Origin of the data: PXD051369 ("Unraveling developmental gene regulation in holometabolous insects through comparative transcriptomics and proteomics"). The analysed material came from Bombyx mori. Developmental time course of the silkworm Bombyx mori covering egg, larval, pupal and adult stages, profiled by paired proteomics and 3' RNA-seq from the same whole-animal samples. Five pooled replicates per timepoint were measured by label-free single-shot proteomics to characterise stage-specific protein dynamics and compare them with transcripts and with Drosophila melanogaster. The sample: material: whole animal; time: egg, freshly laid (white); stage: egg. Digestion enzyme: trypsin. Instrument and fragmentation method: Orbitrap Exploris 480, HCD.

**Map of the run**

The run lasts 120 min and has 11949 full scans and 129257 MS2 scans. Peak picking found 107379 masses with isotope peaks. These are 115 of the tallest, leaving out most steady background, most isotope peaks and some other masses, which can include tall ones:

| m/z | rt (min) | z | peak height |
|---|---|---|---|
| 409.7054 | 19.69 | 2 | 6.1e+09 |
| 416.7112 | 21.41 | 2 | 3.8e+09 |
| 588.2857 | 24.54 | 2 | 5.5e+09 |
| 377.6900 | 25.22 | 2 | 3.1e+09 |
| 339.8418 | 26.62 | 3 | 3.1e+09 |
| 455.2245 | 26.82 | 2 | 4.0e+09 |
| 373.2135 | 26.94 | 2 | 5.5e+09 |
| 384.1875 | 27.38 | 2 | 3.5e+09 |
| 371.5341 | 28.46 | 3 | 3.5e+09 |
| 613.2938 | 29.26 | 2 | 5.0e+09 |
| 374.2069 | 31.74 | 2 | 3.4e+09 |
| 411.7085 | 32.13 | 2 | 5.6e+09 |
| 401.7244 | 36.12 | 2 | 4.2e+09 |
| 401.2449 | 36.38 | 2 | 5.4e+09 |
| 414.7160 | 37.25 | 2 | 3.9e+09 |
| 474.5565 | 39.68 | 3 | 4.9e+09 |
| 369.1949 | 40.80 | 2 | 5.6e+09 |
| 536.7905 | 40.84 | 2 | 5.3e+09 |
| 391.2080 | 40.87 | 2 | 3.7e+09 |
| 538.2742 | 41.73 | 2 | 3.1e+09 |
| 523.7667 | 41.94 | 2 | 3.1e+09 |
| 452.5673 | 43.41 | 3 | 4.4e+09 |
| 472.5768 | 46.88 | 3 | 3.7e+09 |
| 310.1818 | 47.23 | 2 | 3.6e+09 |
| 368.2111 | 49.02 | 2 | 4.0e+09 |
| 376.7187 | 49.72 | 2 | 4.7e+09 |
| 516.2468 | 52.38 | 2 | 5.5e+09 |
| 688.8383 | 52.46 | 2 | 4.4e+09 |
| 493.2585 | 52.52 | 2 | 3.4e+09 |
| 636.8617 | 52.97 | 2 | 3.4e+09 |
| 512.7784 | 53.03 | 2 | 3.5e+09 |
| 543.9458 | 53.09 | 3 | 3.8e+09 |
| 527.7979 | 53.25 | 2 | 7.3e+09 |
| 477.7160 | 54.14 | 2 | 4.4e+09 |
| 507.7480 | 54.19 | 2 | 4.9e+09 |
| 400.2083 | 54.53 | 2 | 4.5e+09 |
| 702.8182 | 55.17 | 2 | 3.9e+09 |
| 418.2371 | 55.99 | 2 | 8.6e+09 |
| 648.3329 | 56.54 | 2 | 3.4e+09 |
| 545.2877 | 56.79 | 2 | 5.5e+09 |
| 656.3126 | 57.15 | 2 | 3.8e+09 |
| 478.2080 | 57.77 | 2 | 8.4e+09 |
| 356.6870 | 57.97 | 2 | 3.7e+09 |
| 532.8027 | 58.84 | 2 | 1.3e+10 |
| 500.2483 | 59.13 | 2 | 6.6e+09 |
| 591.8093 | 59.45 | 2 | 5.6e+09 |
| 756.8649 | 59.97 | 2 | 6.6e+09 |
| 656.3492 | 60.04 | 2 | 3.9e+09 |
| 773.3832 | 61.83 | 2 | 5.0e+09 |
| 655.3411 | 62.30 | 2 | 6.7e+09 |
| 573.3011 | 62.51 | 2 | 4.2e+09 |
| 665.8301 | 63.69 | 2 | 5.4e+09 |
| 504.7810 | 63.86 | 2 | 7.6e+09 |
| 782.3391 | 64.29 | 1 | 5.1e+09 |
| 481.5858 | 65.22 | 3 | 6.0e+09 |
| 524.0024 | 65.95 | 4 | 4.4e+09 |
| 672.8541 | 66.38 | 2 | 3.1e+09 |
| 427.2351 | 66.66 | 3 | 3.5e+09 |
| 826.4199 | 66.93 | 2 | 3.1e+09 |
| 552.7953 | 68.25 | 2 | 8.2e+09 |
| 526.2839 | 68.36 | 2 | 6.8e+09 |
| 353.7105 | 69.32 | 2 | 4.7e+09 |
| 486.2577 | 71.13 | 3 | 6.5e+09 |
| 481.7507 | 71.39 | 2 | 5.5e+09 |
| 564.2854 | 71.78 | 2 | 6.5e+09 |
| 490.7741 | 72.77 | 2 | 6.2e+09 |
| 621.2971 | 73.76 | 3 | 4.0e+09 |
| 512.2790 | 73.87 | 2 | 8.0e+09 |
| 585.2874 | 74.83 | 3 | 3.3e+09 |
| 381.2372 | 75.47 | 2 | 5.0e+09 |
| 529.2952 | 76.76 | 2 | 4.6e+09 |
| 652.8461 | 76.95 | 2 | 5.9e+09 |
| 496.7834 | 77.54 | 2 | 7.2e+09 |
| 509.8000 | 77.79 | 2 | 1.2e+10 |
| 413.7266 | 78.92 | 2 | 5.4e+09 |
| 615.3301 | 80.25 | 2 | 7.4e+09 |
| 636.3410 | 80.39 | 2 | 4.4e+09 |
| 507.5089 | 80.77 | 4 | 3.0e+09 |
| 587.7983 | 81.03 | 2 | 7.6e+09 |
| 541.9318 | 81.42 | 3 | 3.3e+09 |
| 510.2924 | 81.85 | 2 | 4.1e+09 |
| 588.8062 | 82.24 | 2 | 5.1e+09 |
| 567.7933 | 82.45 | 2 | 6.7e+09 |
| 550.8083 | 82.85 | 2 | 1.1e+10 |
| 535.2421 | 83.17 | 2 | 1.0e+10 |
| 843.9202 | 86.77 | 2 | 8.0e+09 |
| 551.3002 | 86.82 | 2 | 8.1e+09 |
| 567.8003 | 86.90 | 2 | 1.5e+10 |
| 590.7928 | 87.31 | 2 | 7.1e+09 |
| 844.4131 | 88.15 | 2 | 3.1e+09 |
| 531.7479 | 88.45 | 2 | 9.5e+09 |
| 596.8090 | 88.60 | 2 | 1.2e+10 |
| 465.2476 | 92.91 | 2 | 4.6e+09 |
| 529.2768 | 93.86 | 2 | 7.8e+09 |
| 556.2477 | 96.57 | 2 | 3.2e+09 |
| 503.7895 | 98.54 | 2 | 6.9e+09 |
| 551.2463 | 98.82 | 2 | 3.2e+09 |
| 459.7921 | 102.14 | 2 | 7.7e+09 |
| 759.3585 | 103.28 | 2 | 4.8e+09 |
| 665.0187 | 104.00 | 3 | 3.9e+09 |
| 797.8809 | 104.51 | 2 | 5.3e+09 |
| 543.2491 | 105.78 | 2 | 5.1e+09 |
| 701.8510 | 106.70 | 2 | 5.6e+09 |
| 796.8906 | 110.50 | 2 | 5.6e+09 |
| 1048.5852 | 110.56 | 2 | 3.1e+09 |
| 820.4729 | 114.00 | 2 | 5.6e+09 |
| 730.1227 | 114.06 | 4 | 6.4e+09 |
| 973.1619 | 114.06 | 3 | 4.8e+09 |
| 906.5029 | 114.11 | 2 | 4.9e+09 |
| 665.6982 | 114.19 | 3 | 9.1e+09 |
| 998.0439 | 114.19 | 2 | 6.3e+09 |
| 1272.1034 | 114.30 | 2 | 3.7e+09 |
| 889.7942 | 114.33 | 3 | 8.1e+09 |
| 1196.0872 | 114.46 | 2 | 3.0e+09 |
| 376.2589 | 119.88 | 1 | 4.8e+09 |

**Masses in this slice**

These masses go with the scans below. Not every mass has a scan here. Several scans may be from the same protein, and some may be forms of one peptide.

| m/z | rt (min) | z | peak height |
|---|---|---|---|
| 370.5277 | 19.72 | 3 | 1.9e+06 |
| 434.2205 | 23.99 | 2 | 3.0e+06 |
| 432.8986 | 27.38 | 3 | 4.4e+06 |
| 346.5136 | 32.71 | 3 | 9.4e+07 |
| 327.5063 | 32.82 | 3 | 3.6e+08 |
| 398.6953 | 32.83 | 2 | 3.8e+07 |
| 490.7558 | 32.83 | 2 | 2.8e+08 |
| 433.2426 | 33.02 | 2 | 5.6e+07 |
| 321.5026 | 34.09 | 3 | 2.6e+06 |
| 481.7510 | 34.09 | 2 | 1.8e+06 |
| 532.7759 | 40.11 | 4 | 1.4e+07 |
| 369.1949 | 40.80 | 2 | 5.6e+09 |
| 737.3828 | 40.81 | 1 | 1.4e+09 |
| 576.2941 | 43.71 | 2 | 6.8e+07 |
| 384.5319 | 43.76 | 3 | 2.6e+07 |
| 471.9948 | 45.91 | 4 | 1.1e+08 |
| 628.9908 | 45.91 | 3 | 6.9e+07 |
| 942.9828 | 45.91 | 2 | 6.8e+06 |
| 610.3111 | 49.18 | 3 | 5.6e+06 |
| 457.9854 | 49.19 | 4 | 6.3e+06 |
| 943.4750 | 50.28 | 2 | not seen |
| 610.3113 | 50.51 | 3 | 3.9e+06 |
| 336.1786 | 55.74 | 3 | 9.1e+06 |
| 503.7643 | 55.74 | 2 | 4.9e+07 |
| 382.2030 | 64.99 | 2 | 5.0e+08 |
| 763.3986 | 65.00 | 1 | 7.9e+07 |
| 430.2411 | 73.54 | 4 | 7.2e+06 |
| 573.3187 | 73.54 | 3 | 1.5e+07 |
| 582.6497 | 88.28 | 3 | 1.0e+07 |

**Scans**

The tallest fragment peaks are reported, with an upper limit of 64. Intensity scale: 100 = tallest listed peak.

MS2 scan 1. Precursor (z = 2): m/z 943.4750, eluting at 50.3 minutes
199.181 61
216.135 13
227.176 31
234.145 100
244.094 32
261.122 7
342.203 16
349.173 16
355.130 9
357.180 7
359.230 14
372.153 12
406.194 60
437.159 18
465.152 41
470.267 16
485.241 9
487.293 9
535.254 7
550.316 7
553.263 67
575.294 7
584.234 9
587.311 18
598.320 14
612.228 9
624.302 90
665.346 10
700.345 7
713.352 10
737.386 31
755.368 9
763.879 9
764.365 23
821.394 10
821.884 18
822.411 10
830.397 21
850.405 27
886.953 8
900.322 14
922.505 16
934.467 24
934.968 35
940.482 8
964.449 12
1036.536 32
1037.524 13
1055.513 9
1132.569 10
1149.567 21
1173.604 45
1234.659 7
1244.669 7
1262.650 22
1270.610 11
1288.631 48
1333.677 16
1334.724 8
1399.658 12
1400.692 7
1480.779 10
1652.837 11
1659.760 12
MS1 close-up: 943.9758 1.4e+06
Interpreted peaks:
y2: 234.145
y3: 349.173
y4: 406.194
y5: 553.263
y6: 624.302
y7: 737.386
y9: 1037.524
y11: 1288.631
y14: 1659.760
y14++: 830.397
b2: 227.176
b3: 342.203
b4: 470.267
b5: 598.320
b9: 1149.567
b9++: 575.294
b10: 1262.650
b11: 1333.677
y2-H2O: 216.135
y5-H2O: 535.254
y11-H2O: 1270.610
y12-NH3: 1399.658
y13-H2O++: 763.879
y13-NH3++: 764.365
y14-H2O++: 821.394
y14-NH3++: 821.884
a2: 199.181
a10: 1234.659
precursor-H2O++: 934.467
precursor-NH3++: 934.968
internal DQ: 244.094
internal IDQ: 357.180
internal DQQ: 372.153
Candidates, best first:
1) LIDQQNHNK(cm)IAFGDSK: 75%
2) something else: 25%
Source protein: Low molecular mass lipoprotein PBMHP-6 (P09334), if the peptide is right

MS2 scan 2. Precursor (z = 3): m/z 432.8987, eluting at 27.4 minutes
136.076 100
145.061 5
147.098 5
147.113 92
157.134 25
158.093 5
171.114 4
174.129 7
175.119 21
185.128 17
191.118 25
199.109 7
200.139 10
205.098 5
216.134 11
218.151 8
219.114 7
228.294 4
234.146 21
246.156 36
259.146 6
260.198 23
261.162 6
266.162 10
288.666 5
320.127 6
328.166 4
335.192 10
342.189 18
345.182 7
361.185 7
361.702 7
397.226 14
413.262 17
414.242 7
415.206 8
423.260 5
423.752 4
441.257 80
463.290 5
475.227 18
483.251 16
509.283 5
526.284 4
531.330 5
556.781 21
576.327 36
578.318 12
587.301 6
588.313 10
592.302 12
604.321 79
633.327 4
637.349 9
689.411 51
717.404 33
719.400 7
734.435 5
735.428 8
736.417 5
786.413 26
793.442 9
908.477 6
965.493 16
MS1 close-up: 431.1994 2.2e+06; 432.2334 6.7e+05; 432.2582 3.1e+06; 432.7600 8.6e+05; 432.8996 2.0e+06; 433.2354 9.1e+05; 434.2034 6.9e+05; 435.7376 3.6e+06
Interpreted peaks:
y1: 147.113
y2: 234.146
y3: 335.192
y4: 463.290
y5: 578.318
y7: 793.442
y7++: 397.226
y8: 908.477
y9: 965.493
y9++: 483.251
y10++: 556.781
y11++: 592.302
b2: 185.128
y2-H2O: 216.134
a2: 157.134
internal FGD: 320.127
Candidates, best first:
1) IAFGDSKDKTSK: 99%
Source protein: Low molecular mass lipoprotein PBMHP-6 (P09334)
Probably co-isolated: RGQVYLK, charge 2, m/z 432.26; its peaks: y2 260.198, b3 342.189, y3 423.260, b4 441.257, b5 604.321, b6 717.404

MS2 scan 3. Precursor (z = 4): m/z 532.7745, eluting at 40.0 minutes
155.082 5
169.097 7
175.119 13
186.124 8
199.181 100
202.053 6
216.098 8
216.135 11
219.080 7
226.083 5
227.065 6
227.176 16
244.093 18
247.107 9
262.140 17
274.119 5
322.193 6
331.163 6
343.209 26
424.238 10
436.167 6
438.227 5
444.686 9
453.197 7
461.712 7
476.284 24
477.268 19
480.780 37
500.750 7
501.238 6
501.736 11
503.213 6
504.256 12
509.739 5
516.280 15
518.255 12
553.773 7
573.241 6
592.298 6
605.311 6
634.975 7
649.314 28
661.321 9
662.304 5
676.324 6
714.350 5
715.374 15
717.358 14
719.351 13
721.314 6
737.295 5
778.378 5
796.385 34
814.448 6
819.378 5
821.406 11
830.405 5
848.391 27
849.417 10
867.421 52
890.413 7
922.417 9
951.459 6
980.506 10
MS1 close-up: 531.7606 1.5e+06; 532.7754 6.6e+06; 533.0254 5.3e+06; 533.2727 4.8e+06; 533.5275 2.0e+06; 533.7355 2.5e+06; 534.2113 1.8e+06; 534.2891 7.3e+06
Interpreted peaks:
y2: 262.140
y4: 477.268
y5: 592.298
y6: 649.314
y7: 796.385
y8: 867.421
y9: 980.506
y16++: 951.459
b2: 227.176
b7: 849.417
y7-H2O: 778.378
y14-NH3++: 821.406
a2: 199.181
internal DQ-CO: 216.098
internal SK: 216.135
internal DQ: 244.093
internal DSK: 331.163
Candidates, best first:
1) LIDQQNHNK(cam)IAFGDSKDK: 45%
2) LIDQQNH(cam)NKIAFGDSKDK: 25%
3) something else: 30%
Localization is not certain.
Source protein: Low molecular mass lipoprotein PBMHP-6 (P09334), if the peptide is right

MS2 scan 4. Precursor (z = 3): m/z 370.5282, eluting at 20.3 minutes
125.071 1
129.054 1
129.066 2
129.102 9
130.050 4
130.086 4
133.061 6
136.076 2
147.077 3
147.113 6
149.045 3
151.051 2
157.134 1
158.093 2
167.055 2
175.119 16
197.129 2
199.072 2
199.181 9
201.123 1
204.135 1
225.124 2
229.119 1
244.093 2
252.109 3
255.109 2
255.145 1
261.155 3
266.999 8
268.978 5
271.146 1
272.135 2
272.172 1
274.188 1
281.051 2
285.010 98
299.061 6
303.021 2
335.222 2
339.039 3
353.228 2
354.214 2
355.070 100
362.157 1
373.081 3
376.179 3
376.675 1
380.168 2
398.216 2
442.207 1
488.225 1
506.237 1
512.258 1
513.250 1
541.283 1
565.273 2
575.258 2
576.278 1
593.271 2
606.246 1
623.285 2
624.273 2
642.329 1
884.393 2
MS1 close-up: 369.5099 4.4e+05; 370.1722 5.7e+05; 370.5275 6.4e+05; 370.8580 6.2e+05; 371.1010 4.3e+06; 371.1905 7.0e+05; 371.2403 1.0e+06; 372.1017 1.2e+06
Interpreted peaks:
y1: 147.113
y2: 261.155
y3: 398.216
y4: 512.258
y7++: 442.207
y1-H2O: 129.102
y1-NH3: 130.086
y5-NH3: 623.285
y6-NH3++: 376.179
a2: 199.181
Candidates, best first:
1) LIDQQNHNK: 90%
Source protein: Low molecular mass lipoprotein PBMHP-6 (P09334)

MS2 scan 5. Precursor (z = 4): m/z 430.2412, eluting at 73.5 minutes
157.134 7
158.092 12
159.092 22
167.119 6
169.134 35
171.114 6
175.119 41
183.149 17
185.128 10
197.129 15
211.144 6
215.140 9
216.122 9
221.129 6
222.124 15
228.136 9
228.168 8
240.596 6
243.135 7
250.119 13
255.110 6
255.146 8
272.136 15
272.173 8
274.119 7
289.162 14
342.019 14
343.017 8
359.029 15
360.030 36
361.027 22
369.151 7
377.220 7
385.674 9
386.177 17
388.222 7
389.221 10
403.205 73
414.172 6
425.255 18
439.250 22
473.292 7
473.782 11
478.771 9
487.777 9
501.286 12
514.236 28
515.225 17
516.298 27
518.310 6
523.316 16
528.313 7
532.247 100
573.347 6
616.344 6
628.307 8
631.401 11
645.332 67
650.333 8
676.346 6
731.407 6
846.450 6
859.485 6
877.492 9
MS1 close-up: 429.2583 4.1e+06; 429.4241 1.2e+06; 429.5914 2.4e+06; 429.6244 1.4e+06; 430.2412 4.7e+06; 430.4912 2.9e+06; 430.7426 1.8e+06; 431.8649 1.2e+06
Interpreted peaks:
y1: 175.119
y2: 289.162
y3: 403.205
y4: 532.247
y5: 645.332
b2: 228.168
b4: 501.286
b7: 877.492
b7++: 439.250
b8++: 487.777
y1-NH3: 158.092
y2-NH3: 272.136
y3-NH3: 386.177
y4-H2O: 514.236
y4-NH3: 515.225
y5-NH3: 628.307
b2-NH3: 211.144
b7-H2O: 859.485
b8-H2O++: 478.771
internal PV-CO: 169.134
internal PV: 197.129
internal LE-CO: 215.140
internal LE: 243.135
internal SW: 274.119
internal KFT: 377.220
imm. W: 159.092
Candidates, best first:
1) KVSWKFTPVLENNR: 99%
Source protein: Low molecular mass lipoprotein PBMHP-6 (P09334)

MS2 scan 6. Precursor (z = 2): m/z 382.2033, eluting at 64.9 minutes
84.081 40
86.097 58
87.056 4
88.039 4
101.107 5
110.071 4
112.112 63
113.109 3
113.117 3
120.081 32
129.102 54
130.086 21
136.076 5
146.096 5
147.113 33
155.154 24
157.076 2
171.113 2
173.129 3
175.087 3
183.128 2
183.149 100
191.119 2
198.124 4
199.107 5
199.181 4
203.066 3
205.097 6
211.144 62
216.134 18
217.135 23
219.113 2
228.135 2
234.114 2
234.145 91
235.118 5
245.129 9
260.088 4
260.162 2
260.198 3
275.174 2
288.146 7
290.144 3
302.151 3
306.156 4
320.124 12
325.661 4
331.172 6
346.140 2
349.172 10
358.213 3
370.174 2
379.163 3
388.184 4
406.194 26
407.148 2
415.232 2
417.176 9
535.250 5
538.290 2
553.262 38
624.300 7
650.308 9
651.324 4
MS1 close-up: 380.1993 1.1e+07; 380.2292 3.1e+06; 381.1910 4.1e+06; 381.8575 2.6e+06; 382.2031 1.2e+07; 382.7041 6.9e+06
Interpreted peaks:
y1: 147.113
y2: 234.145
y3: 349.172
y4: 406.194
y5: 553.262
y6: 624.300
b2: 211.144
b3: 358.213
b4: 415.232
y1-H2O: 129.102
y1-NH3: 130.086
y2-H2O: 216.134
y4-H2O: 388.184
y5-H2O: 535.250
a1: 112.112
a2: 183.149
internal AF-CO: 191.119
internal DS: 203.066
internal FG: 205.097
internal AF: 219.113
internal GDS: 260.088
internal FGD: 320.124
imm. K-NH3: 84.081
imm. L/I: 86.097
imm. D: 88.039
imm. K: 101.107
imm. F: 120.081
a1 iso1: 113.117
Candidates, best first:
1) (+26)-IAFGDSK: 85%
2) something else: 15%
Source protein: Low molecular mass lipoprotein PBMHP-6 (P09334)

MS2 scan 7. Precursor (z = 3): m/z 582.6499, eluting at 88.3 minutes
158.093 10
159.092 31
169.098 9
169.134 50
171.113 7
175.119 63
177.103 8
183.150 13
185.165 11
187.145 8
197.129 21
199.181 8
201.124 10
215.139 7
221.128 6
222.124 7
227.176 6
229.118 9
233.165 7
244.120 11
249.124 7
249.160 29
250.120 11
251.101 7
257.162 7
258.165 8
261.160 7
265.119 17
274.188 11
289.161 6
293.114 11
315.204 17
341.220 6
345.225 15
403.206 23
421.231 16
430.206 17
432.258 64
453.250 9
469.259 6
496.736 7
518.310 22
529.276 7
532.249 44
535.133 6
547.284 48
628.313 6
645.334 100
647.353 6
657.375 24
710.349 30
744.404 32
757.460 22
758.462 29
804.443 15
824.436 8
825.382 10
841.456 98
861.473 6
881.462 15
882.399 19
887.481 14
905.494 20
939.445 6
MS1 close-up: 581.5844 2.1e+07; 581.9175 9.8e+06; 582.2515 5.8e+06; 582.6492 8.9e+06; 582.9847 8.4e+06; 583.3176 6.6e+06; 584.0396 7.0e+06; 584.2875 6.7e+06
Compared with scan 5, this peptide measures about 27.99 Da heavier. Recurring here: scan 5's y1, y2, y3, y4 and y5. Moved by the same mass, divided by the ion's charge: scan 5's b7 to 905.494, b7++ to 453.250.
Interpreted peaks:
y1: 175.119
y2: 289.161
y3: 403.206
y4: 532.249
y5: 645.334
y6: 744.404
y7: 841.456
y7++: 421.231
b3: 315.204
b5: 657.375
b6: 804.443
b7: 905.494
b7++: 453.250
y1-NH3: 158.093
y5-NH3: 628.313
y7-NH3: 824.436
b7-H2O: 887.481
internal PV-CO: 169.134
internal PV: 197.129
internal FT-CO: 221.128
internal FT: 249.124
internal SWK(fo): 430.206
internal VSWK(fo): 529.276
imm. W: 159.092
Candidates, best first:
1) KVSWK(fo)FTPVLENNR: 80%
2) something else: 20%
Source protein: Low molecular mass lipoprotein PBMHP-6 (P09334), if the peptide is right

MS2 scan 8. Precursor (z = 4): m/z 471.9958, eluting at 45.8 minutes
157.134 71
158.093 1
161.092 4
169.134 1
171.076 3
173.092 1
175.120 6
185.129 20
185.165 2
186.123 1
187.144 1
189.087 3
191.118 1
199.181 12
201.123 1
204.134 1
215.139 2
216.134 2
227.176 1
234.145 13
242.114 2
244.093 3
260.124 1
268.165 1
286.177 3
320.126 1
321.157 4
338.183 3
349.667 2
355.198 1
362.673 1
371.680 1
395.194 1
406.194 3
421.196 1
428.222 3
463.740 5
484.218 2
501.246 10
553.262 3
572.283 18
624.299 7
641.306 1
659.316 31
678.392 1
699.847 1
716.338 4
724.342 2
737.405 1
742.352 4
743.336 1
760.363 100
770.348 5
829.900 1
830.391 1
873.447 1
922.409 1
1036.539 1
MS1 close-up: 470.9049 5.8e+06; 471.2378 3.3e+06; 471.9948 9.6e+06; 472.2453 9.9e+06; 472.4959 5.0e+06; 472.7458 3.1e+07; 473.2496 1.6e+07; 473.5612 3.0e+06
Interpreted peaks:
y2: 234.145
y4: 406.194
y5: 553.262
y6: 624.299
y9: 1036.539
y14++: 829.900
b2: 227.176
y2-H2O: 216.134
y12-NH3++: 699.847
a2: 199.181
Candidates, best first:
1) LIDQQNHNK(cam)IAFGDSK: 30%
2) something else: 70%
Source protein: Low molecular mass lipoprotein PBMHP-6 (P09334), if the peptide is right

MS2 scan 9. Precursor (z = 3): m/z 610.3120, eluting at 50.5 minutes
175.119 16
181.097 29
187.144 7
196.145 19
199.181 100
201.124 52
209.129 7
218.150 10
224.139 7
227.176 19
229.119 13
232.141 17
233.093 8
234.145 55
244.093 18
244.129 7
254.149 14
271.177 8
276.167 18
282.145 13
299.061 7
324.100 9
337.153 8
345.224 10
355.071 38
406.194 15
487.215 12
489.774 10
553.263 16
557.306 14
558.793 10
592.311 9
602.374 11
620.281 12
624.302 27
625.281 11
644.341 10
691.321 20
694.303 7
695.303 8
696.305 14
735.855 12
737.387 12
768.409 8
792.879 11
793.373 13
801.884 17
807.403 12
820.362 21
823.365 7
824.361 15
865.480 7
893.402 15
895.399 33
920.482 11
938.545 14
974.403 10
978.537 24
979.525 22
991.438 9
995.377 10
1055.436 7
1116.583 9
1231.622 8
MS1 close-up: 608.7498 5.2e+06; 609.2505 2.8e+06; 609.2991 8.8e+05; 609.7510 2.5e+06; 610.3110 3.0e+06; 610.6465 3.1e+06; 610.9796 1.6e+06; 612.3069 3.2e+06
Against scan 6, this peptide measures about 1065.52 Da heavier. The peaks in common include that scan's y2, y4, y5 and y6.
Interpreted peaks:
y2: 234.145
y4: 406.194
y5: 553.263
y6: 624.302
y7: 737.387
y8: 865.480
y9: 979.525
y10: 1116.583
y10++: 558.793
y11: 1231.622
y14++: 801.884
b2: 227.176
y13-NH3++: 735.855
y14-H2O++: 792.879
y14-NH3++: 793.373
a2: 199.181
Candidates, best first:
1) LIDQQN(deam)HNKIAFGDSK: 80%
2) LIDQQ(deam)NHNKIAFGDSK: 10%
3) LIDQ(deam)QNHNKIAFGDSK: 5%
Localization is not certain.
Source protein: Low molecular mass lipoprotein PBMHP-6 (P09334)

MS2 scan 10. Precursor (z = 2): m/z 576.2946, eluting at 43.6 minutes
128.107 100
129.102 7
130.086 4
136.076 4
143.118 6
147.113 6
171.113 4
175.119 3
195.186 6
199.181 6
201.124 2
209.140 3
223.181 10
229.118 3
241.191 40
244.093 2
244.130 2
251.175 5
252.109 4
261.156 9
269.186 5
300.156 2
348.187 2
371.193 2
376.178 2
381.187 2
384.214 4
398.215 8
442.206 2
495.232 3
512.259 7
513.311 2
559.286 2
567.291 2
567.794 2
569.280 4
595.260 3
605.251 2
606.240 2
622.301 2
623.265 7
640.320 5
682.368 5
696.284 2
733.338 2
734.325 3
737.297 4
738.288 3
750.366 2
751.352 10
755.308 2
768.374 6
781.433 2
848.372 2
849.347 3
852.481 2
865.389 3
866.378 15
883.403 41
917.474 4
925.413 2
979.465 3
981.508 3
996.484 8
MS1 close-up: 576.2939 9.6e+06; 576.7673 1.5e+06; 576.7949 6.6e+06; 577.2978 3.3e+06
Against scan 4, the neutral mass is about 42.01 Da heavier. Recurring here: scan 4's y1, y2, y3, y4 and y7++.
Interpreted peaks:
y1: 147.113
y2: 261.156
y3: 398.215
y4: 512.259
y6: 768.374
y7: 883.403
y7++: 442.206
y8: 996.484
b2: 269.186
b3: 384.214
y1-H2O: 129.102
y1-NH3: 130.086
y2-NH3: 244.130
y3-NH3: 381.187
y4-NH3: 495.232
y6-NH3: 751.352
y6-NH3++: 376.178
y7-H2O: 865.389
y7-NH3: 866.378
y8-NH3: 979.465
b2-H2O: 251.175
a1: 128.107
a2: 241.191
precursor-H2O++: 567.291
internal ID-CO: 201.124
internal ID: 229.118
internal DQ: 244.093
internal NH: 252.109
precursor-H2O++ iso1: 567.794
Candidates, best first:
1) (ac)-LIDQQNHNK: 85%
2) something else: 15%
Source protein: Low molecular mass lipoprotein PBMHP-6 (P09334)

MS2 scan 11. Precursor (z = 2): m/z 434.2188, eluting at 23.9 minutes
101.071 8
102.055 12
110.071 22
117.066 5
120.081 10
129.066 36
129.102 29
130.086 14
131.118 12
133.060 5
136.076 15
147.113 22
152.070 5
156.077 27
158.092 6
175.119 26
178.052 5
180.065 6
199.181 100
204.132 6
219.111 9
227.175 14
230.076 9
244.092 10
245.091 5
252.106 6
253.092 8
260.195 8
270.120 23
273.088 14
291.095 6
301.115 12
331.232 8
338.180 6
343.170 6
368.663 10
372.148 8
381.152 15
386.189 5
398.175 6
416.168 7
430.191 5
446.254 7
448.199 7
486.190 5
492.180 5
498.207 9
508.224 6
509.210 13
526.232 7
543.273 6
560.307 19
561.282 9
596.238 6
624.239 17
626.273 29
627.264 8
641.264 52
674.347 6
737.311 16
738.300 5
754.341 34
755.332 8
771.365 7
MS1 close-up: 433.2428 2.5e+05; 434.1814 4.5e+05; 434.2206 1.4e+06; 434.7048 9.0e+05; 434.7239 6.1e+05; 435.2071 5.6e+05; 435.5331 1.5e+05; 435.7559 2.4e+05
Interpreted peaks:
y1: 156.077
y2: 270.120
y3: 398.175
y4: 526.232
y5: 641.264
y6: 754.341
b2: 227.175
y2-H2O: 252.106
y2-NH3: 253.092
y3-NH3: 381.152
y4-H2O: 508.224
y4-NH3: 509.210
y5-NH3: 624.239
y6-NH3: 737.311
a2: 199.181
internal DQ: 244.092
internal DQQ: 372.148
internal DQQN: 486.190
imm. Q: 101.071
imm. H: 110.071
Candidates, best first:
1) LIDQQNH: 99%
Source protein: Low molecular mass lipoprotein PBMHP-6 (P09334)

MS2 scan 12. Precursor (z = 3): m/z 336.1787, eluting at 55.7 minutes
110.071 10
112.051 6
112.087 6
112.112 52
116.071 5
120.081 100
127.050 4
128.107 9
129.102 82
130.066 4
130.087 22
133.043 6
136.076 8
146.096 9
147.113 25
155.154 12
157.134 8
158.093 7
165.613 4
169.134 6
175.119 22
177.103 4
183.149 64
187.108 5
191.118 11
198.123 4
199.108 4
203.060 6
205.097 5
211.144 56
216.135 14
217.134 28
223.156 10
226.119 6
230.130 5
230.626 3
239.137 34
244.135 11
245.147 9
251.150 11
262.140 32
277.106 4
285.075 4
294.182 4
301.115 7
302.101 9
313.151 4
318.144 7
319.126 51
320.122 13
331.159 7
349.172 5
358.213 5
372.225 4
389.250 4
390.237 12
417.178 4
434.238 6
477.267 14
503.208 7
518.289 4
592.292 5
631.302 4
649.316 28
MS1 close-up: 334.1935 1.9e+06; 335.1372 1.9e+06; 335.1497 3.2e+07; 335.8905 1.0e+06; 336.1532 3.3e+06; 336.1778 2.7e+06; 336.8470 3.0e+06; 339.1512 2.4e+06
Compared with scan 6, the neutral mass is about 243.12 Da heavier. Shared peaks include that scan's b2, b3 and y1. Moved by the same mass: that scan's y2 to 477.267 (y4 here), y3 to 592.292 (y5 here), y4 to 649.316 (y6 here).
Interpreted peaks:
y1: 147.113
y2: 262.140
y3: 390.237
y4: 477.267
y4++: 239.137
y5: 592.292
y6: 649.316
b2: 211.144
b3: 358.213
y1-H2O: 129.102
y1-NH3: 130.087
y3-H2O: 372.225
y3-NH3++: 187.108
y4-H2O++: 230.130
y4-NH3++: 230.626
y6-H2O: 631.302
a1: 112.112
a2: 183.149
internal FG-CO: 177.103
internal SK-H2O: 198.123
internal FG: 205.097
internal SK: 216.135
internal DSK-H2O: 313.151
internal DSK: 331.159
imm. F: 120.081
Candidates, best first:
1) (+26)-IAFGDSKDK: 85%
2) something else: 15%
Source protein: Low molecular mass lipoprotein PBMHP-6 (P09334)

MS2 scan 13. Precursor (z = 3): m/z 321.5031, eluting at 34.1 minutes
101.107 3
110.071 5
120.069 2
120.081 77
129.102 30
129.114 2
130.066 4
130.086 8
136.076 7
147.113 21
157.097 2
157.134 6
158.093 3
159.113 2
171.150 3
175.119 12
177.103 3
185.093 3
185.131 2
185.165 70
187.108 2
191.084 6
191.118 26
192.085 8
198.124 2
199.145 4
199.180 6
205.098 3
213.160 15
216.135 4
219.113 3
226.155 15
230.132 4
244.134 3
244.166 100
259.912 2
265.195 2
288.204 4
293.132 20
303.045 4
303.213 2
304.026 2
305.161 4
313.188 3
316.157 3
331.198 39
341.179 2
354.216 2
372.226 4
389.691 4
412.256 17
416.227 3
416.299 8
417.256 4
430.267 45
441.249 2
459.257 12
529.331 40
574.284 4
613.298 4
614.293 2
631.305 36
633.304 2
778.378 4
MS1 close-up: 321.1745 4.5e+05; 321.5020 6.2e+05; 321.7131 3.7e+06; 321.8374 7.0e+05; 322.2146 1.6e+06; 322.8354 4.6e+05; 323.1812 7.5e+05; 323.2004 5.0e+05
Against scan 2, this peptide measures about 334.19 Da lighter. Recurring here: that scan's b2 and y1. Moved by the same mass, divided by the ion's charge: scan 2's y7 to 459.257 (y4 here), y7++ to 230.132 (y4++ here), y8 to 574.284 (y5 here), y9 to 631.305 (y6 here), y9++ to 316.157 (y6++ here).
Interpreted peaks:
y1: 147.113
y3: 372.226
y4: 459.257
y4++: 230.132
y5: 574.284
y6: 631.305
y6++: 316.157
y7: 778.378
y7++: 389.691
b2: 185.131
y1-H2O: 129.102
y1-NH3: 130.086
y3-H2O: 354.216
y4-H2O: 441.249
y6-H2O: 613.298
a2: 157.134
imm. K: 101.107
imm. F: 120.081
Candidates, best first:
1) IAFGDSKD(-h2o)K: 85%
2) something else: 15%
Source protein: Low molecular mass lipoprotein PBMHP-6 (P09334)

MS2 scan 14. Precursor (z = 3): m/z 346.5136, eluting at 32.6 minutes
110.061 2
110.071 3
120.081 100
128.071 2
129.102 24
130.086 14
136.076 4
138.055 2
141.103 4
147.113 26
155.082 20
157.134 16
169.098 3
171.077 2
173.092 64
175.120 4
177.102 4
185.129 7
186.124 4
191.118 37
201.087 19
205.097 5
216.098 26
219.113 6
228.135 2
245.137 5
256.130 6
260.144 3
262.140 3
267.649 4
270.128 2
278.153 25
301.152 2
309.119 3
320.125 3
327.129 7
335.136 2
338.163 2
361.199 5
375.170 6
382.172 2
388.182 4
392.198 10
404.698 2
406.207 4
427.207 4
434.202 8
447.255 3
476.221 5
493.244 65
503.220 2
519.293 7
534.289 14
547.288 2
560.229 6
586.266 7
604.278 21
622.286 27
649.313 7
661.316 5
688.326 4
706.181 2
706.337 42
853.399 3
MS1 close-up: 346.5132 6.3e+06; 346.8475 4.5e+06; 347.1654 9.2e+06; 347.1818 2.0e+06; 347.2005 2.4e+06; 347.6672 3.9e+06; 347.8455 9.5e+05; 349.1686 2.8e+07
Relative to scan 13, the neutral mass is about 75.03 Da heavier. Recurring here: that scan's b2 and y1. Moved by the same mass, divided by the ion's charge: that scan's y3 to 447.255, y4 to 534.289, y4++ to 267.649, y5 to 649.313, y6 to 706.337.
Interpreted peaks:
y1: 147.113
y2: 262.140
y3: 447.255
y4: 534.289
y4++: 267.649
y5: 649.313
y6: 706.337
y7: 853.399
y7++: 427.207
b2: 185.129
y1-H2O: 129.102
y1-NH3: 130.086
y6-H2O: 688.326
a2: 157.134
internal FGD: 320.125
internal DSK(cam): 388.182
imm. F: 120.081
Candidates, best first:
1) IAFGDSK(cam)DK: 70%
2) something else: 30%
Source protein: Low molecular mass lipoprotein PBMHP-6 (P09334), if the peptide is right

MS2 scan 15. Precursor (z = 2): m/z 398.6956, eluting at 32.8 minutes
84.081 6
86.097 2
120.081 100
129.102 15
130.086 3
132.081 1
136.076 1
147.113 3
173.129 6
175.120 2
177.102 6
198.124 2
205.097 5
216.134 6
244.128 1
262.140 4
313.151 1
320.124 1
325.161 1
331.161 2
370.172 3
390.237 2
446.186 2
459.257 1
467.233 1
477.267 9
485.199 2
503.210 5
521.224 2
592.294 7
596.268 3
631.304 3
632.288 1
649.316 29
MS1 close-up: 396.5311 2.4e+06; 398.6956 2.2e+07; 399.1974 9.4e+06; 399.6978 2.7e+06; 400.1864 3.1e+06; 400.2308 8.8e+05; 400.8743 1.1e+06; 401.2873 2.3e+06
Compared with scan 12, the neutral mass is about 210.14 Da lighter. The peaks in common include that scan's y1, y2, y3, y4, y5 and y6.
Interpreted peaks:
y1: 147.113
y2: 262.140
y3: 390.237
y4: 477.267
y5: 592.294
y6: 649.316
y6++: 325.161
b2: 205.097
b3: 320.124
y1-H2O: 129.102
y1-NH3: 130.086
y2-H2O: 244.128
y4-H2O: 459.257
y6-H2O: 631.304
y6-NH3: 632.288
a2: 177.102
internal SK-H2O: 198.124
internal SK: 216.134
internal DSK-H2O: 313.151
internal DSK: 331.161
internal DSKD: 446.186
imm. K-NH3: 84.081
imm. F: 120.081
Candidates, best first:
1) FGDSKDK: 99%
Source protein: Low molecular mass lipoprotein PBMHP-6 (P09334)

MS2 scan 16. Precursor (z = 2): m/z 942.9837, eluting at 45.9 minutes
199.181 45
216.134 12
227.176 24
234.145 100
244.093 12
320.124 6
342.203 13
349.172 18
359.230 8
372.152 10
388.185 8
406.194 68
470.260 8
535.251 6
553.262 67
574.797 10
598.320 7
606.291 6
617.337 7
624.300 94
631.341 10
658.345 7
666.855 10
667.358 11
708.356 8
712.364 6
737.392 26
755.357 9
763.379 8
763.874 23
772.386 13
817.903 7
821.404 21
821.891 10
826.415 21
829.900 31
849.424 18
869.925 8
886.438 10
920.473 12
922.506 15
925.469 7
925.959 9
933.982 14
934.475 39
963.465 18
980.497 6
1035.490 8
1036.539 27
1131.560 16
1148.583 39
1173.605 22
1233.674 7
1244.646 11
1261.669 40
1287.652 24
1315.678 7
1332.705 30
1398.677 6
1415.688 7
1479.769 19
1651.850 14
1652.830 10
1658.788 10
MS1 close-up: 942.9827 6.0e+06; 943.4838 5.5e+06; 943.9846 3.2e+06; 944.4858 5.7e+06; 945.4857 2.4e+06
Compared with scan 4, the neutral mass is about 775.39 Da heavier. Moved by the same mass, divided by the ion's charge: that scan's y1 to 922.506 (y8 here), y2 to 1036.539 (y9 here), y3 to 1173.605 (y10 here), y4 to 1287.652 (y11 here), y7++ to 829.900 (y14++ here).
Interpreted peaks:
y2: 234.145
y3: 349.172
y4: 406.194
y5: 553.262
y6: 624.300
y8: 922.506
y9: 1036.539
y10: 1173.605
y11: 1287.652
y12++: 708.356
y13++: 772.386
y14: 1658.788
y14++: 829.900
y15++: 886.438
b2: 227.176
b3: 342.203
b4: 470.260
b5: 598.320
b6: 712.364
b7: 849.424
b8: 963.465
b9: 1148.583
b9++: 574.797
b10: 1261.669
b10++: 631.341
b11: 1332.705
b11++: 666.855
b12: 1479.769
b14++: 826.415
b15++: 869.925
y2-H2O: 216.134
y4-H2O: 388.185
y5-H2O: 535.251
y6-H2O: 606.291
y12-NH3: 1398.677
y13-H2O++: 763.379
y13-NH3++: 763.874
b9-NH3: 1131.560
b10-NH3: 1244.646
b11-NH3: 1315.678
b11-NH3++: 658.345
b14-NH3++: 817.903
a2: 199.181
a10: 1233.674
precursor-H2O++: 933.982
precursor-NH3++: 934.475
internal DQ: 244.093
internal FGD: 320.124
internal DQQ: 372.152
b11++ iso1: 667.358
Candidates, best first:
1) LIDQQNHNK(cam)IAFGDSK: 90%
Source protein: Low molecular mass lipoprotein PBMHP-6 (P09334)

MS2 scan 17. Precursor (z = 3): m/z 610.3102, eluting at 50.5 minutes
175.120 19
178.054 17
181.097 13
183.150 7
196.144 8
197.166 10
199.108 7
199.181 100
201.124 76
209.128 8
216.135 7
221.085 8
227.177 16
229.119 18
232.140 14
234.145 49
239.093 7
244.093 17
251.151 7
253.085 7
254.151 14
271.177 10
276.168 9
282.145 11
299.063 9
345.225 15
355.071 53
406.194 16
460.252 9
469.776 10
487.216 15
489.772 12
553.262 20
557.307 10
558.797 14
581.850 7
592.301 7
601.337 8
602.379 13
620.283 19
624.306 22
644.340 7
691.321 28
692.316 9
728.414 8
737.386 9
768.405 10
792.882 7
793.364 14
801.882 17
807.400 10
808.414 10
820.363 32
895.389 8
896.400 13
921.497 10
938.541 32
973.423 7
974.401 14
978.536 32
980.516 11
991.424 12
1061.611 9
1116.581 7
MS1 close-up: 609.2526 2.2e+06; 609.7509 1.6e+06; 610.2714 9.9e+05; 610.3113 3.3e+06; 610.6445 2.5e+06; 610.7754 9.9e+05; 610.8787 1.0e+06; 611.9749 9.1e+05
Against scan 16, this peptide measures about 56.04 Da lighter. Shared peaks include scan 16's b2, y2, y4, y5 and y6. Moved by the same mass, divided by the ion's charge: scan 16's y14++ to 801.882.
Interpreted peaks:
y2: 234.145
y4: 406.194
y5: 553.262
y6: 624.306
y7: 737.386
y10: 1116.581
y10++: 558.797
y14++: 801.882
b2: 227.177
y2-H2O: 216.135
y14-H2O++: 792.882
y14-NH3++: 793.364
a2: 199.181
Candidates, best first:
1) LIDQQN(deam)HNKIAFGDSK: 65%
2) LIDQQ(deam)NHNKIAFGDSK: 10%
3) LIDQ(deam)QNHNKIAFGDSK: 10%
4) LIDQQNHN(deam)KIAFGDSK: 5%
Localization is not certain.
Source protein: Low molecular mass lipoprotein PBMHP-6 (P09334)

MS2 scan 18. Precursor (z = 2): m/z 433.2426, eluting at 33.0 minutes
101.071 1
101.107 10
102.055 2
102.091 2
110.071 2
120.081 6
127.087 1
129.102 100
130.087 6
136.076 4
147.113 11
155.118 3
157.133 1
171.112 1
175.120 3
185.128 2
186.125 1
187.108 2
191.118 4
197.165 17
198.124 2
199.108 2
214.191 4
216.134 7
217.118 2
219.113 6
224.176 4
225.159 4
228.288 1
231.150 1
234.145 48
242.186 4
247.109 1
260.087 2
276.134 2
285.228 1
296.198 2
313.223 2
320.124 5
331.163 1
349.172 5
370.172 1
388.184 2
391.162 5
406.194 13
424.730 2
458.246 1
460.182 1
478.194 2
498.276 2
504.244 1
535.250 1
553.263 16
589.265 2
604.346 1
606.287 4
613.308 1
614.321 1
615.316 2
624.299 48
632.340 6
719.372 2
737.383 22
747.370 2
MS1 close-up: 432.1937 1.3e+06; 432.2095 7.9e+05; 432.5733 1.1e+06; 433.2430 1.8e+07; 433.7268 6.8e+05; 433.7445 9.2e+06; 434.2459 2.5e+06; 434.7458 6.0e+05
Against scan 16, this peptide measures about 1019.48 Da lighter. Recurring here: that scan's y2, y3, y4, y5 and y6. Shifted by that mass: that scan's b10 to 242.186 (b2 here), b11 to 313.223 (b3 here).
Interpreted peaks:
y1: 147.113
y2: 234.145
y3: 349.172
y4: 406.194
y5: 553.263
y6: 624.299
y7: 737.383
b2: 242.186
b3: 313.223
b6: 632.340
b7: 719.372
y1-H2O: 129.102
y1-NH3: 130.087
y2-H2O: 216.134
y2-NH3: 217.118
y3-H2O: 331.163
y4-H2O: 388.184
y5-H2O: 535.250
y6-H2O: 606.287
b2-H2O: 224.176
b2-NH3: 225.159
b3-NH3: 296.198
b6-NH3: 615.316
a1: 101.107
a2: 214.191
a3: 285.228
a6: 604.346
precursor-NH3++: 424.730
internal IA-CO: 157.133
internal IA: 185.128
internal AF-CO: 191.118
internal AF: 219.113
internal GDS: 260.087
internal AFG: 276.134
internal FGD: 320.124
internal AFGD: 391.162
imm. F: 120.081
Candidates, best first:
1) KIAFGDSK: 99%
Source protein: Low molecular mass lipoprotein PBMHP-6 (P09334)

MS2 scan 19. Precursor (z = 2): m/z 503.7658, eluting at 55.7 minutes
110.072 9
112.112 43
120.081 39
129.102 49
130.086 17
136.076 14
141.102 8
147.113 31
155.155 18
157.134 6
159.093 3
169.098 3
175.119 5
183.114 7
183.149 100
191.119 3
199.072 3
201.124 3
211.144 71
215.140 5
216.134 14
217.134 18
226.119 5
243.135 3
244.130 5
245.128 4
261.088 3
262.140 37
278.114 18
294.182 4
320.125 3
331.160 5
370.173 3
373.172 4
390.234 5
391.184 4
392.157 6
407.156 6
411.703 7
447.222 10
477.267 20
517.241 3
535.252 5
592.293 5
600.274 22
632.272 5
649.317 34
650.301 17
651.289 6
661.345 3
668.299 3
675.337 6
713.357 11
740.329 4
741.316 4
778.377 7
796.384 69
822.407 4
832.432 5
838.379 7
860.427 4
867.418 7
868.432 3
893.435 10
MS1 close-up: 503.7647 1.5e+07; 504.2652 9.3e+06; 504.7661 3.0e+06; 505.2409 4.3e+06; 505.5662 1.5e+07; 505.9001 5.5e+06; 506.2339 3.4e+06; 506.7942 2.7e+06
Same neutral mass as scan 12, at another charge and at about the same time. The peaks in common include scan 12's b2, y1, y2, y3, y4, y5 and y6.
Interpreted peaks:
y1: 147.113
y2: 262.140
y3: 390.234
y4: 477.267
y5: 592.293
y6: 649.317
y7: 796.384
y8: 867.418
b2: 211.144
y1-H2O: 129.102
y1-NH3: 130.086
y2-H2O: 244.130
y7-H2O: 778.377
a1: 112.112
a2: 183.149
internal SK: 216.134
internal FGD: 320.125
internal DSK: 331.160
internal FGDS: 407.156
imm. F: 120.081
Candidates, best first:
1) (+26)-IAFGDSKDK: 65%
2) something else: 35%
Source protein: Low molecular mass lipoprotein PBMHP-6 (P09334), if the peptide is right

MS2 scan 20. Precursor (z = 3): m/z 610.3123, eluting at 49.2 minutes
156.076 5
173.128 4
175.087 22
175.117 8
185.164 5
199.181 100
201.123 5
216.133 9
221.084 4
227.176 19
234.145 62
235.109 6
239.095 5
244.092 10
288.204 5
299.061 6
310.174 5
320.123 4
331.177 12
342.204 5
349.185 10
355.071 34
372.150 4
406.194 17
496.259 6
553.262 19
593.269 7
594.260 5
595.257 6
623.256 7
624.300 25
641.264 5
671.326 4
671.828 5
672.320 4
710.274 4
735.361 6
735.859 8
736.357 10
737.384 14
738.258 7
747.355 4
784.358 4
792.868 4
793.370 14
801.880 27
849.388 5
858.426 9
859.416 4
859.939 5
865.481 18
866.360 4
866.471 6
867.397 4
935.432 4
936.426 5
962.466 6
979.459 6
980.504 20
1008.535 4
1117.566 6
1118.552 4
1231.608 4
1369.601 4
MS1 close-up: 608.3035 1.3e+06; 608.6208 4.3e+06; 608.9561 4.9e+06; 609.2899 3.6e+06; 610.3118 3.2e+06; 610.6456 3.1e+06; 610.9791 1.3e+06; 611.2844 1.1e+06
Compared with scan 16, the neutral mass is about 56.04 Da lighter. Recurring here: that scan's b2, b3, y2, y4, y5 and y6. Moved by the same mass, divided by the ion's charge: that scan's y9 to 980.504, y10 to 1117.566, y11 to 1231.608, y14++ to 801.880, y15++ to 858.426.
Interpreted peaks:
y2: 234.145
y4: 406.194
y5: 553.262
y6: 624.300
y7: 737.384
y8: 865.481
y9: 980.504
y10: 1117.566
y11: 1231.608
y14++: 801.880
y15++: 858.426
b2: 227.176
b3: 342.204
y2-H2O: 216.133
y12-H2O++: 671.326
y12-NH3++: 671.828
y13-H2O++: 735.361
y13-NH3++: 735.859
y14-H2O++: 792.868
y14-NH3++: 793.370
a2: 199.181
internal DQ: 244.092
internal FGD: 320.123
internal DQQ: 372.150
y13-NH3++ iso1: 736.357
Candidates, best first:
1) LIDQQNHN(deam)KIAFGDSK: 98%
Source protein: Low molecular mass lipoprotein PBMHP-6 (P09334)

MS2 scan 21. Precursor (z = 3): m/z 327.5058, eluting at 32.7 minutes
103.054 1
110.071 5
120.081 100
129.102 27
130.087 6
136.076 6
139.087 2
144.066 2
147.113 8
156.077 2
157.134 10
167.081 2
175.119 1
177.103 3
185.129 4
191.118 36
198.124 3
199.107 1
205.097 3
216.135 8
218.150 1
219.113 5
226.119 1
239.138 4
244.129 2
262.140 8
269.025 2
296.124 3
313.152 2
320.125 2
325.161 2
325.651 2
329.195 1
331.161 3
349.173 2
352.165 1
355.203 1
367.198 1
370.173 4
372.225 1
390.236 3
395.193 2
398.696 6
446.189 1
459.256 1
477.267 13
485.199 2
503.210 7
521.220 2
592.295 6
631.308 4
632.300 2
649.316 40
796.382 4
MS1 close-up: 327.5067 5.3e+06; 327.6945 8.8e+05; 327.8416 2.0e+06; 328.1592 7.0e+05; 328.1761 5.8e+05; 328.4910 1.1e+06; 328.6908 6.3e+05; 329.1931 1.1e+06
Compared with scan 13, this peptide measures about 18.01 Da heavier. The peaks in common include that scan's b2 and y1. Shifted by that mass, divided by the ion's charge: scan 13's y3 to 390.236, y4 to 477.267, y4++ to 239.138, y5 to 592.295, y6 to 649.316.
Interpreted peaks:
y1: 147.113
y2: 262.140
y3: 390.236
y4: 477.267
y4++: 239.138
y5: 592.295
y6: 649.316
y6++: 325.161
y7: 796.382
y7++: 398.696
b2: 185.129
y1-H2O: 129.102
y1-NH3: 130.087
y2-H2O: 244.129
y3-H2O: 372.225
y4-H2O: 459.256
y6-H2O: 631.308
a2: 157.134
internal FG-CO: 177.103
internal AF-CO: 191.118
internal SK-H2O: 198.124
internal FG: 205.097
internal SK: 216.135
internal AF: 219.113
internal DSK-H2O: 313.152
internal FGD: 320.125
internal DSK: 331.161
internal DSKD: 446.189
imm. F: 120.081
Candidates, best first:
1) IAFGDSKDK: 99%
Source protein: Low molecular mass lipoprotein PBMHP-6 (P09334)

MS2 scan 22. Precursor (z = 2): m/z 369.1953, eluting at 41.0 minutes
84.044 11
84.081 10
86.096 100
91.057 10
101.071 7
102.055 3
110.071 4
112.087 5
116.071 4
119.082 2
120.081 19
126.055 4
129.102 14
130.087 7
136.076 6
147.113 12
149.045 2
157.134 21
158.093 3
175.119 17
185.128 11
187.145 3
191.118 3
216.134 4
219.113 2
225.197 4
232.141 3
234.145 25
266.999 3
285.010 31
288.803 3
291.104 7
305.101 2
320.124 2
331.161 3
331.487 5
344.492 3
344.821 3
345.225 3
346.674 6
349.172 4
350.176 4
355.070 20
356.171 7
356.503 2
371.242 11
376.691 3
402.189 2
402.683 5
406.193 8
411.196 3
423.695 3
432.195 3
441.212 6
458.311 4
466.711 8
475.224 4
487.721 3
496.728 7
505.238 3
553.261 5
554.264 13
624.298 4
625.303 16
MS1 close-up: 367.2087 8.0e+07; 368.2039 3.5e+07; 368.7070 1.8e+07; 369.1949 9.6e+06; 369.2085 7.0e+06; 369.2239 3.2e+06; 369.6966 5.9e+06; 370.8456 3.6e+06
Compared with scan 6, this peptide measures about 26.02 Da lighter. The peaks in common include scan 6's y1, y2, y3, y4, y5 and y6. Moved by the same mass: scan 6's b2 to 185.128.
Interpreted peaks:
y1: 147.113
y2: 234.145
y3: 349.172
y4: 406.193
y5: 553.261
y6: 624.298
b2: 185.128
y1-H2O: 129.102
y1-NH3: 130.087
y2-H2O: 216.134
y3-H2O: 331.161
a2: 157.134
internal AF-CO: 191.118
internal AF: 219.113
internal FGD: 320.124
imm. K-NH3: 84.081
imm. L/I: 86.096
imm. F: 120.081
Candidates, best first:
1) IAFGDSK: 99%
Source protein: Low molecular mass lipoprotein PBMHP-6 (P09334)

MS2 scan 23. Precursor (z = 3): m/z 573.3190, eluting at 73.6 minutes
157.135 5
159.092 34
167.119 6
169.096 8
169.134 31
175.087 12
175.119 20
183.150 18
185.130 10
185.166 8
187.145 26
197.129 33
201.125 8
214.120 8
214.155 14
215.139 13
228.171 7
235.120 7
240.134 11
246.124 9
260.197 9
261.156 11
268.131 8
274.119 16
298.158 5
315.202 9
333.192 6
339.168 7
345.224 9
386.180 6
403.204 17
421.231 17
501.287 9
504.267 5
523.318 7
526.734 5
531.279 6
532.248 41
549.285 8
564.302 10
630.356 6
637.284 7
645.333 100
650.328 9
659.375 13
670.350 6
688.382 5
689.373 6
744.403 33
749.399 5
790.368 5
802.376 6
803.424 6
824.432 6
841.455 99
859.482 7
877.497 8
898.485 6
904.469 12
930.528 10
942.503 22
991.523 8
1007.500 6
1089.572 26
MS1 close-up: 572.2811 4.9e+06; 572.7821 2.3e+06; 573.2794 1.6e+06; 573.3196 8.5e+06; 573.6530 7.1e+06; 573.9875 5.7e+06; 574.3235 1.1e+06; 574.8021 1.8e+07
Same neutral mass as scan 5, in a different charge state and at about the same time. Recurring here: scan 5's b2, b4, b7, y1, y3, y4 and y5.
Interpreted peaks:
y1: 175.119
y3: 403.204
y4: 532.248
y5: 645.333
y6: 744.403
y7: 841.455
y7++: 421.231
y8: 942.503
y9: 1089.572
b2: 228.171
b3: 315.202
b4: 501.287
b7: 877.497
y3-NH3: 386.180
y7-NH3: 824.432
b7-H2O: 859.482
internal PV-CO: 169.134
internal PV: 197.129
internal SW-CO: 246.124
internal SW: 274.119
internal SWKF: 549.285
imm. W: 159.092
Candidates, best first:
1) KVSWKFTPVLENNR: 99%
Source protein: Low molecular mass lipoprotein PBMHP-6 (P09334)

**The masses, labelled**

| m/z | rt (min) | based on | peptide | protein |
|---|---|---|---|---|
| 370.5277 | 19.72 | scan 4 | LIDQQNHNK | Low molecular mass lipoprotein PBMHP-6 (P09334) |
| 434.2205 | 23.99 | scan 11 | LIDQQNH | Low molecular mass lipoprotein PBMHP-6 (P09334) |
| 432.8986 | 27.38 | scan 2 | IAFGDSKDKTSK | Low molecular mass lipoprotein PBMHP-6 (P09334) |
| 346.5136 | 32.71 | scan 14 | IAFGDSK(cam)DK (uncertain) | Low molecular mass lipoprotein PBMHP-6 (P09334), if the peptide is right |
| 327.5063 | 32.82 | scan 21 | IAFGDSKDK | Low molecular mass lipoprotein PBMHP-6 (P09334) |
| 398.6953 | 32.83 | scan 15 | FGDSKDK | Low molecular mass lipoprotein PBMHP-6 (P09334) |
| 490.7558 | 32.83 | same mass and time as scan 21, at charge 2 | IAFGDSKDK | Low molecular mass lipoprotein PBMHP-6 (P09334) |
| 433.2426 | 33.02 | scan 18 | KIAFGDSK | Low molecular mass lipoprotein PBMHP-6 (P09334) |
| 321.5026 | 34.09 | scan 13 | IAFGDSKD(-h2o)K | Low molecular mass lipoprotein PBMHP-6 (P09334) |
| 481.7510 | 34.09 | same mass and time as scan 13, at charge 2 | IAFGDSKD(-h2o)K | Low molecular mass lipoprotein PBMHP-6 (P09334) |
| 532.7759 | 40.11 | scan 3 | LIDQQNHNK(cam)IAFGDSKDK (only a guess) | Low molecular mass lipoprotein PBMHP-6 (P09334), if the peptide is right |
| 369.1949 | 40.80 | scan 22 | IAFGDSK | Low molecular mass lipoprotein PBMHP-6 (P09334) |
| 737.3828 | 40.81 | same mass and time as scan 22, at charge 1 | IAFGDSK | Low molecular mass lipoprotein PBMHP-6 (P09334) |
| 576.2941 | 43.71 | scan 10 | (ac)-LIDQQNHNK | Low molecular mass lipoprotein PBMHP-6 (P09334) |
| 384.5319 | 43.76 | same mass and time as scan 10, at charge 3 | (ac)-LIDQQNHNK | Low molecular mass lipoprotein PBMHP-6 (P09334) |
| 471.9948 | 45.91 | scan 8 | LIDQQNHNK(cam)IAFGDSK (only a guess) | Low molecular mass lipoprotein PBMHP-6 (P09334), if the peptide is right |
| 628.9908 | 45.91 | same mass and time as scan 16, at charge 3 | LIDQQNHNK(cam)IAFGDSK | Low molecular mass lipoprotein PBMHP-6 (P09334) |
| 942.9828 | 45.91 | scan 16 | LIDQQNHNK(cam)IAFGDSK | Low molecular mass lipoprotein PBMHP-6 (P09334) |
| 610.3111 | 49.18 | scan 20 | LIDQQNHN(deam)KIAFGDSK | Low molecular mass lipoprotein PBMHP-6 (P09334) |
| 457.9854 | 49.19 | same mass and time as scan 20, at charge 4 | LIDQQNHN(deam)KIAFGDSK | Low molecular mass lipoprotein PBMHP-6 (P09334) |
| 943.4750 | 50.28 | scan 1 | LIDQQNHNK(cm)IAFGDSK (uncertain) | Low molecular mass lipoprotein PBMHP-6 (P09334), if the peptide is right |
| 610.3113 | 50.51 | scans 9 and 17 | LIDQQN(deam)HNKIAFGDSK (site uncertain) | Low molecular mass lipoprotein PBMHP-6 (P09334) |
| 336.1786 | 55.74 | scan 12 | (+26)-IAFGDSKDK | Low molecular mass lipoprotein PBMHP-6 (P09334) |
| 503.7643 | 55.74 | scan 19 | (+26)-IAFGDSKDK (uncertain) | Low molecular mass lipoprotein PBMHP-6 (P09334), if the peptide is right |
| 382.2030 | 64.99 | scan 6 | (+26)-IAFGDSK | Low molecular mass lipoprotein PBMHP-6 (P09334) |
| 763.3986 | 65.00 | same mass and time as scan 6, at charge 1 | (+26)-IAFGDSK | Low molecular mass lipoprotein PBMHP-6 (P09334) |
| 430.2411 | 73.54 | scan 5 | KVSWKFTPVLENNR | Low molecular mass lipoprotein PBMHP-6 (P09334) |
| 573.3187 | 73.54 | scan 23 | KVSWKFTPVLENNR | Low molecular mass lipoprotein PBMHP-6 (P09334) |
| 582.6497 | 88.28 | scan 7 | KVSWK(fo)FTPVLENNR (uncertain) | Low molecular mass lipoprotein PBMHP-6 (P09334), if the peptide is right |

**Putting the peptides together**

- Scans 2, 4, 5, 6, 9, 10, 11, 12, 13, 15, 16, 17, 18, 20, 21, 22 and 23: 9 peptides of Low molecular mass lipoprotein PBMHP-6 (P09334). These scans cover residues 122-156 of its 256 residues. Scans 1, 3, 7, 8, 14 and 19 may belong here too.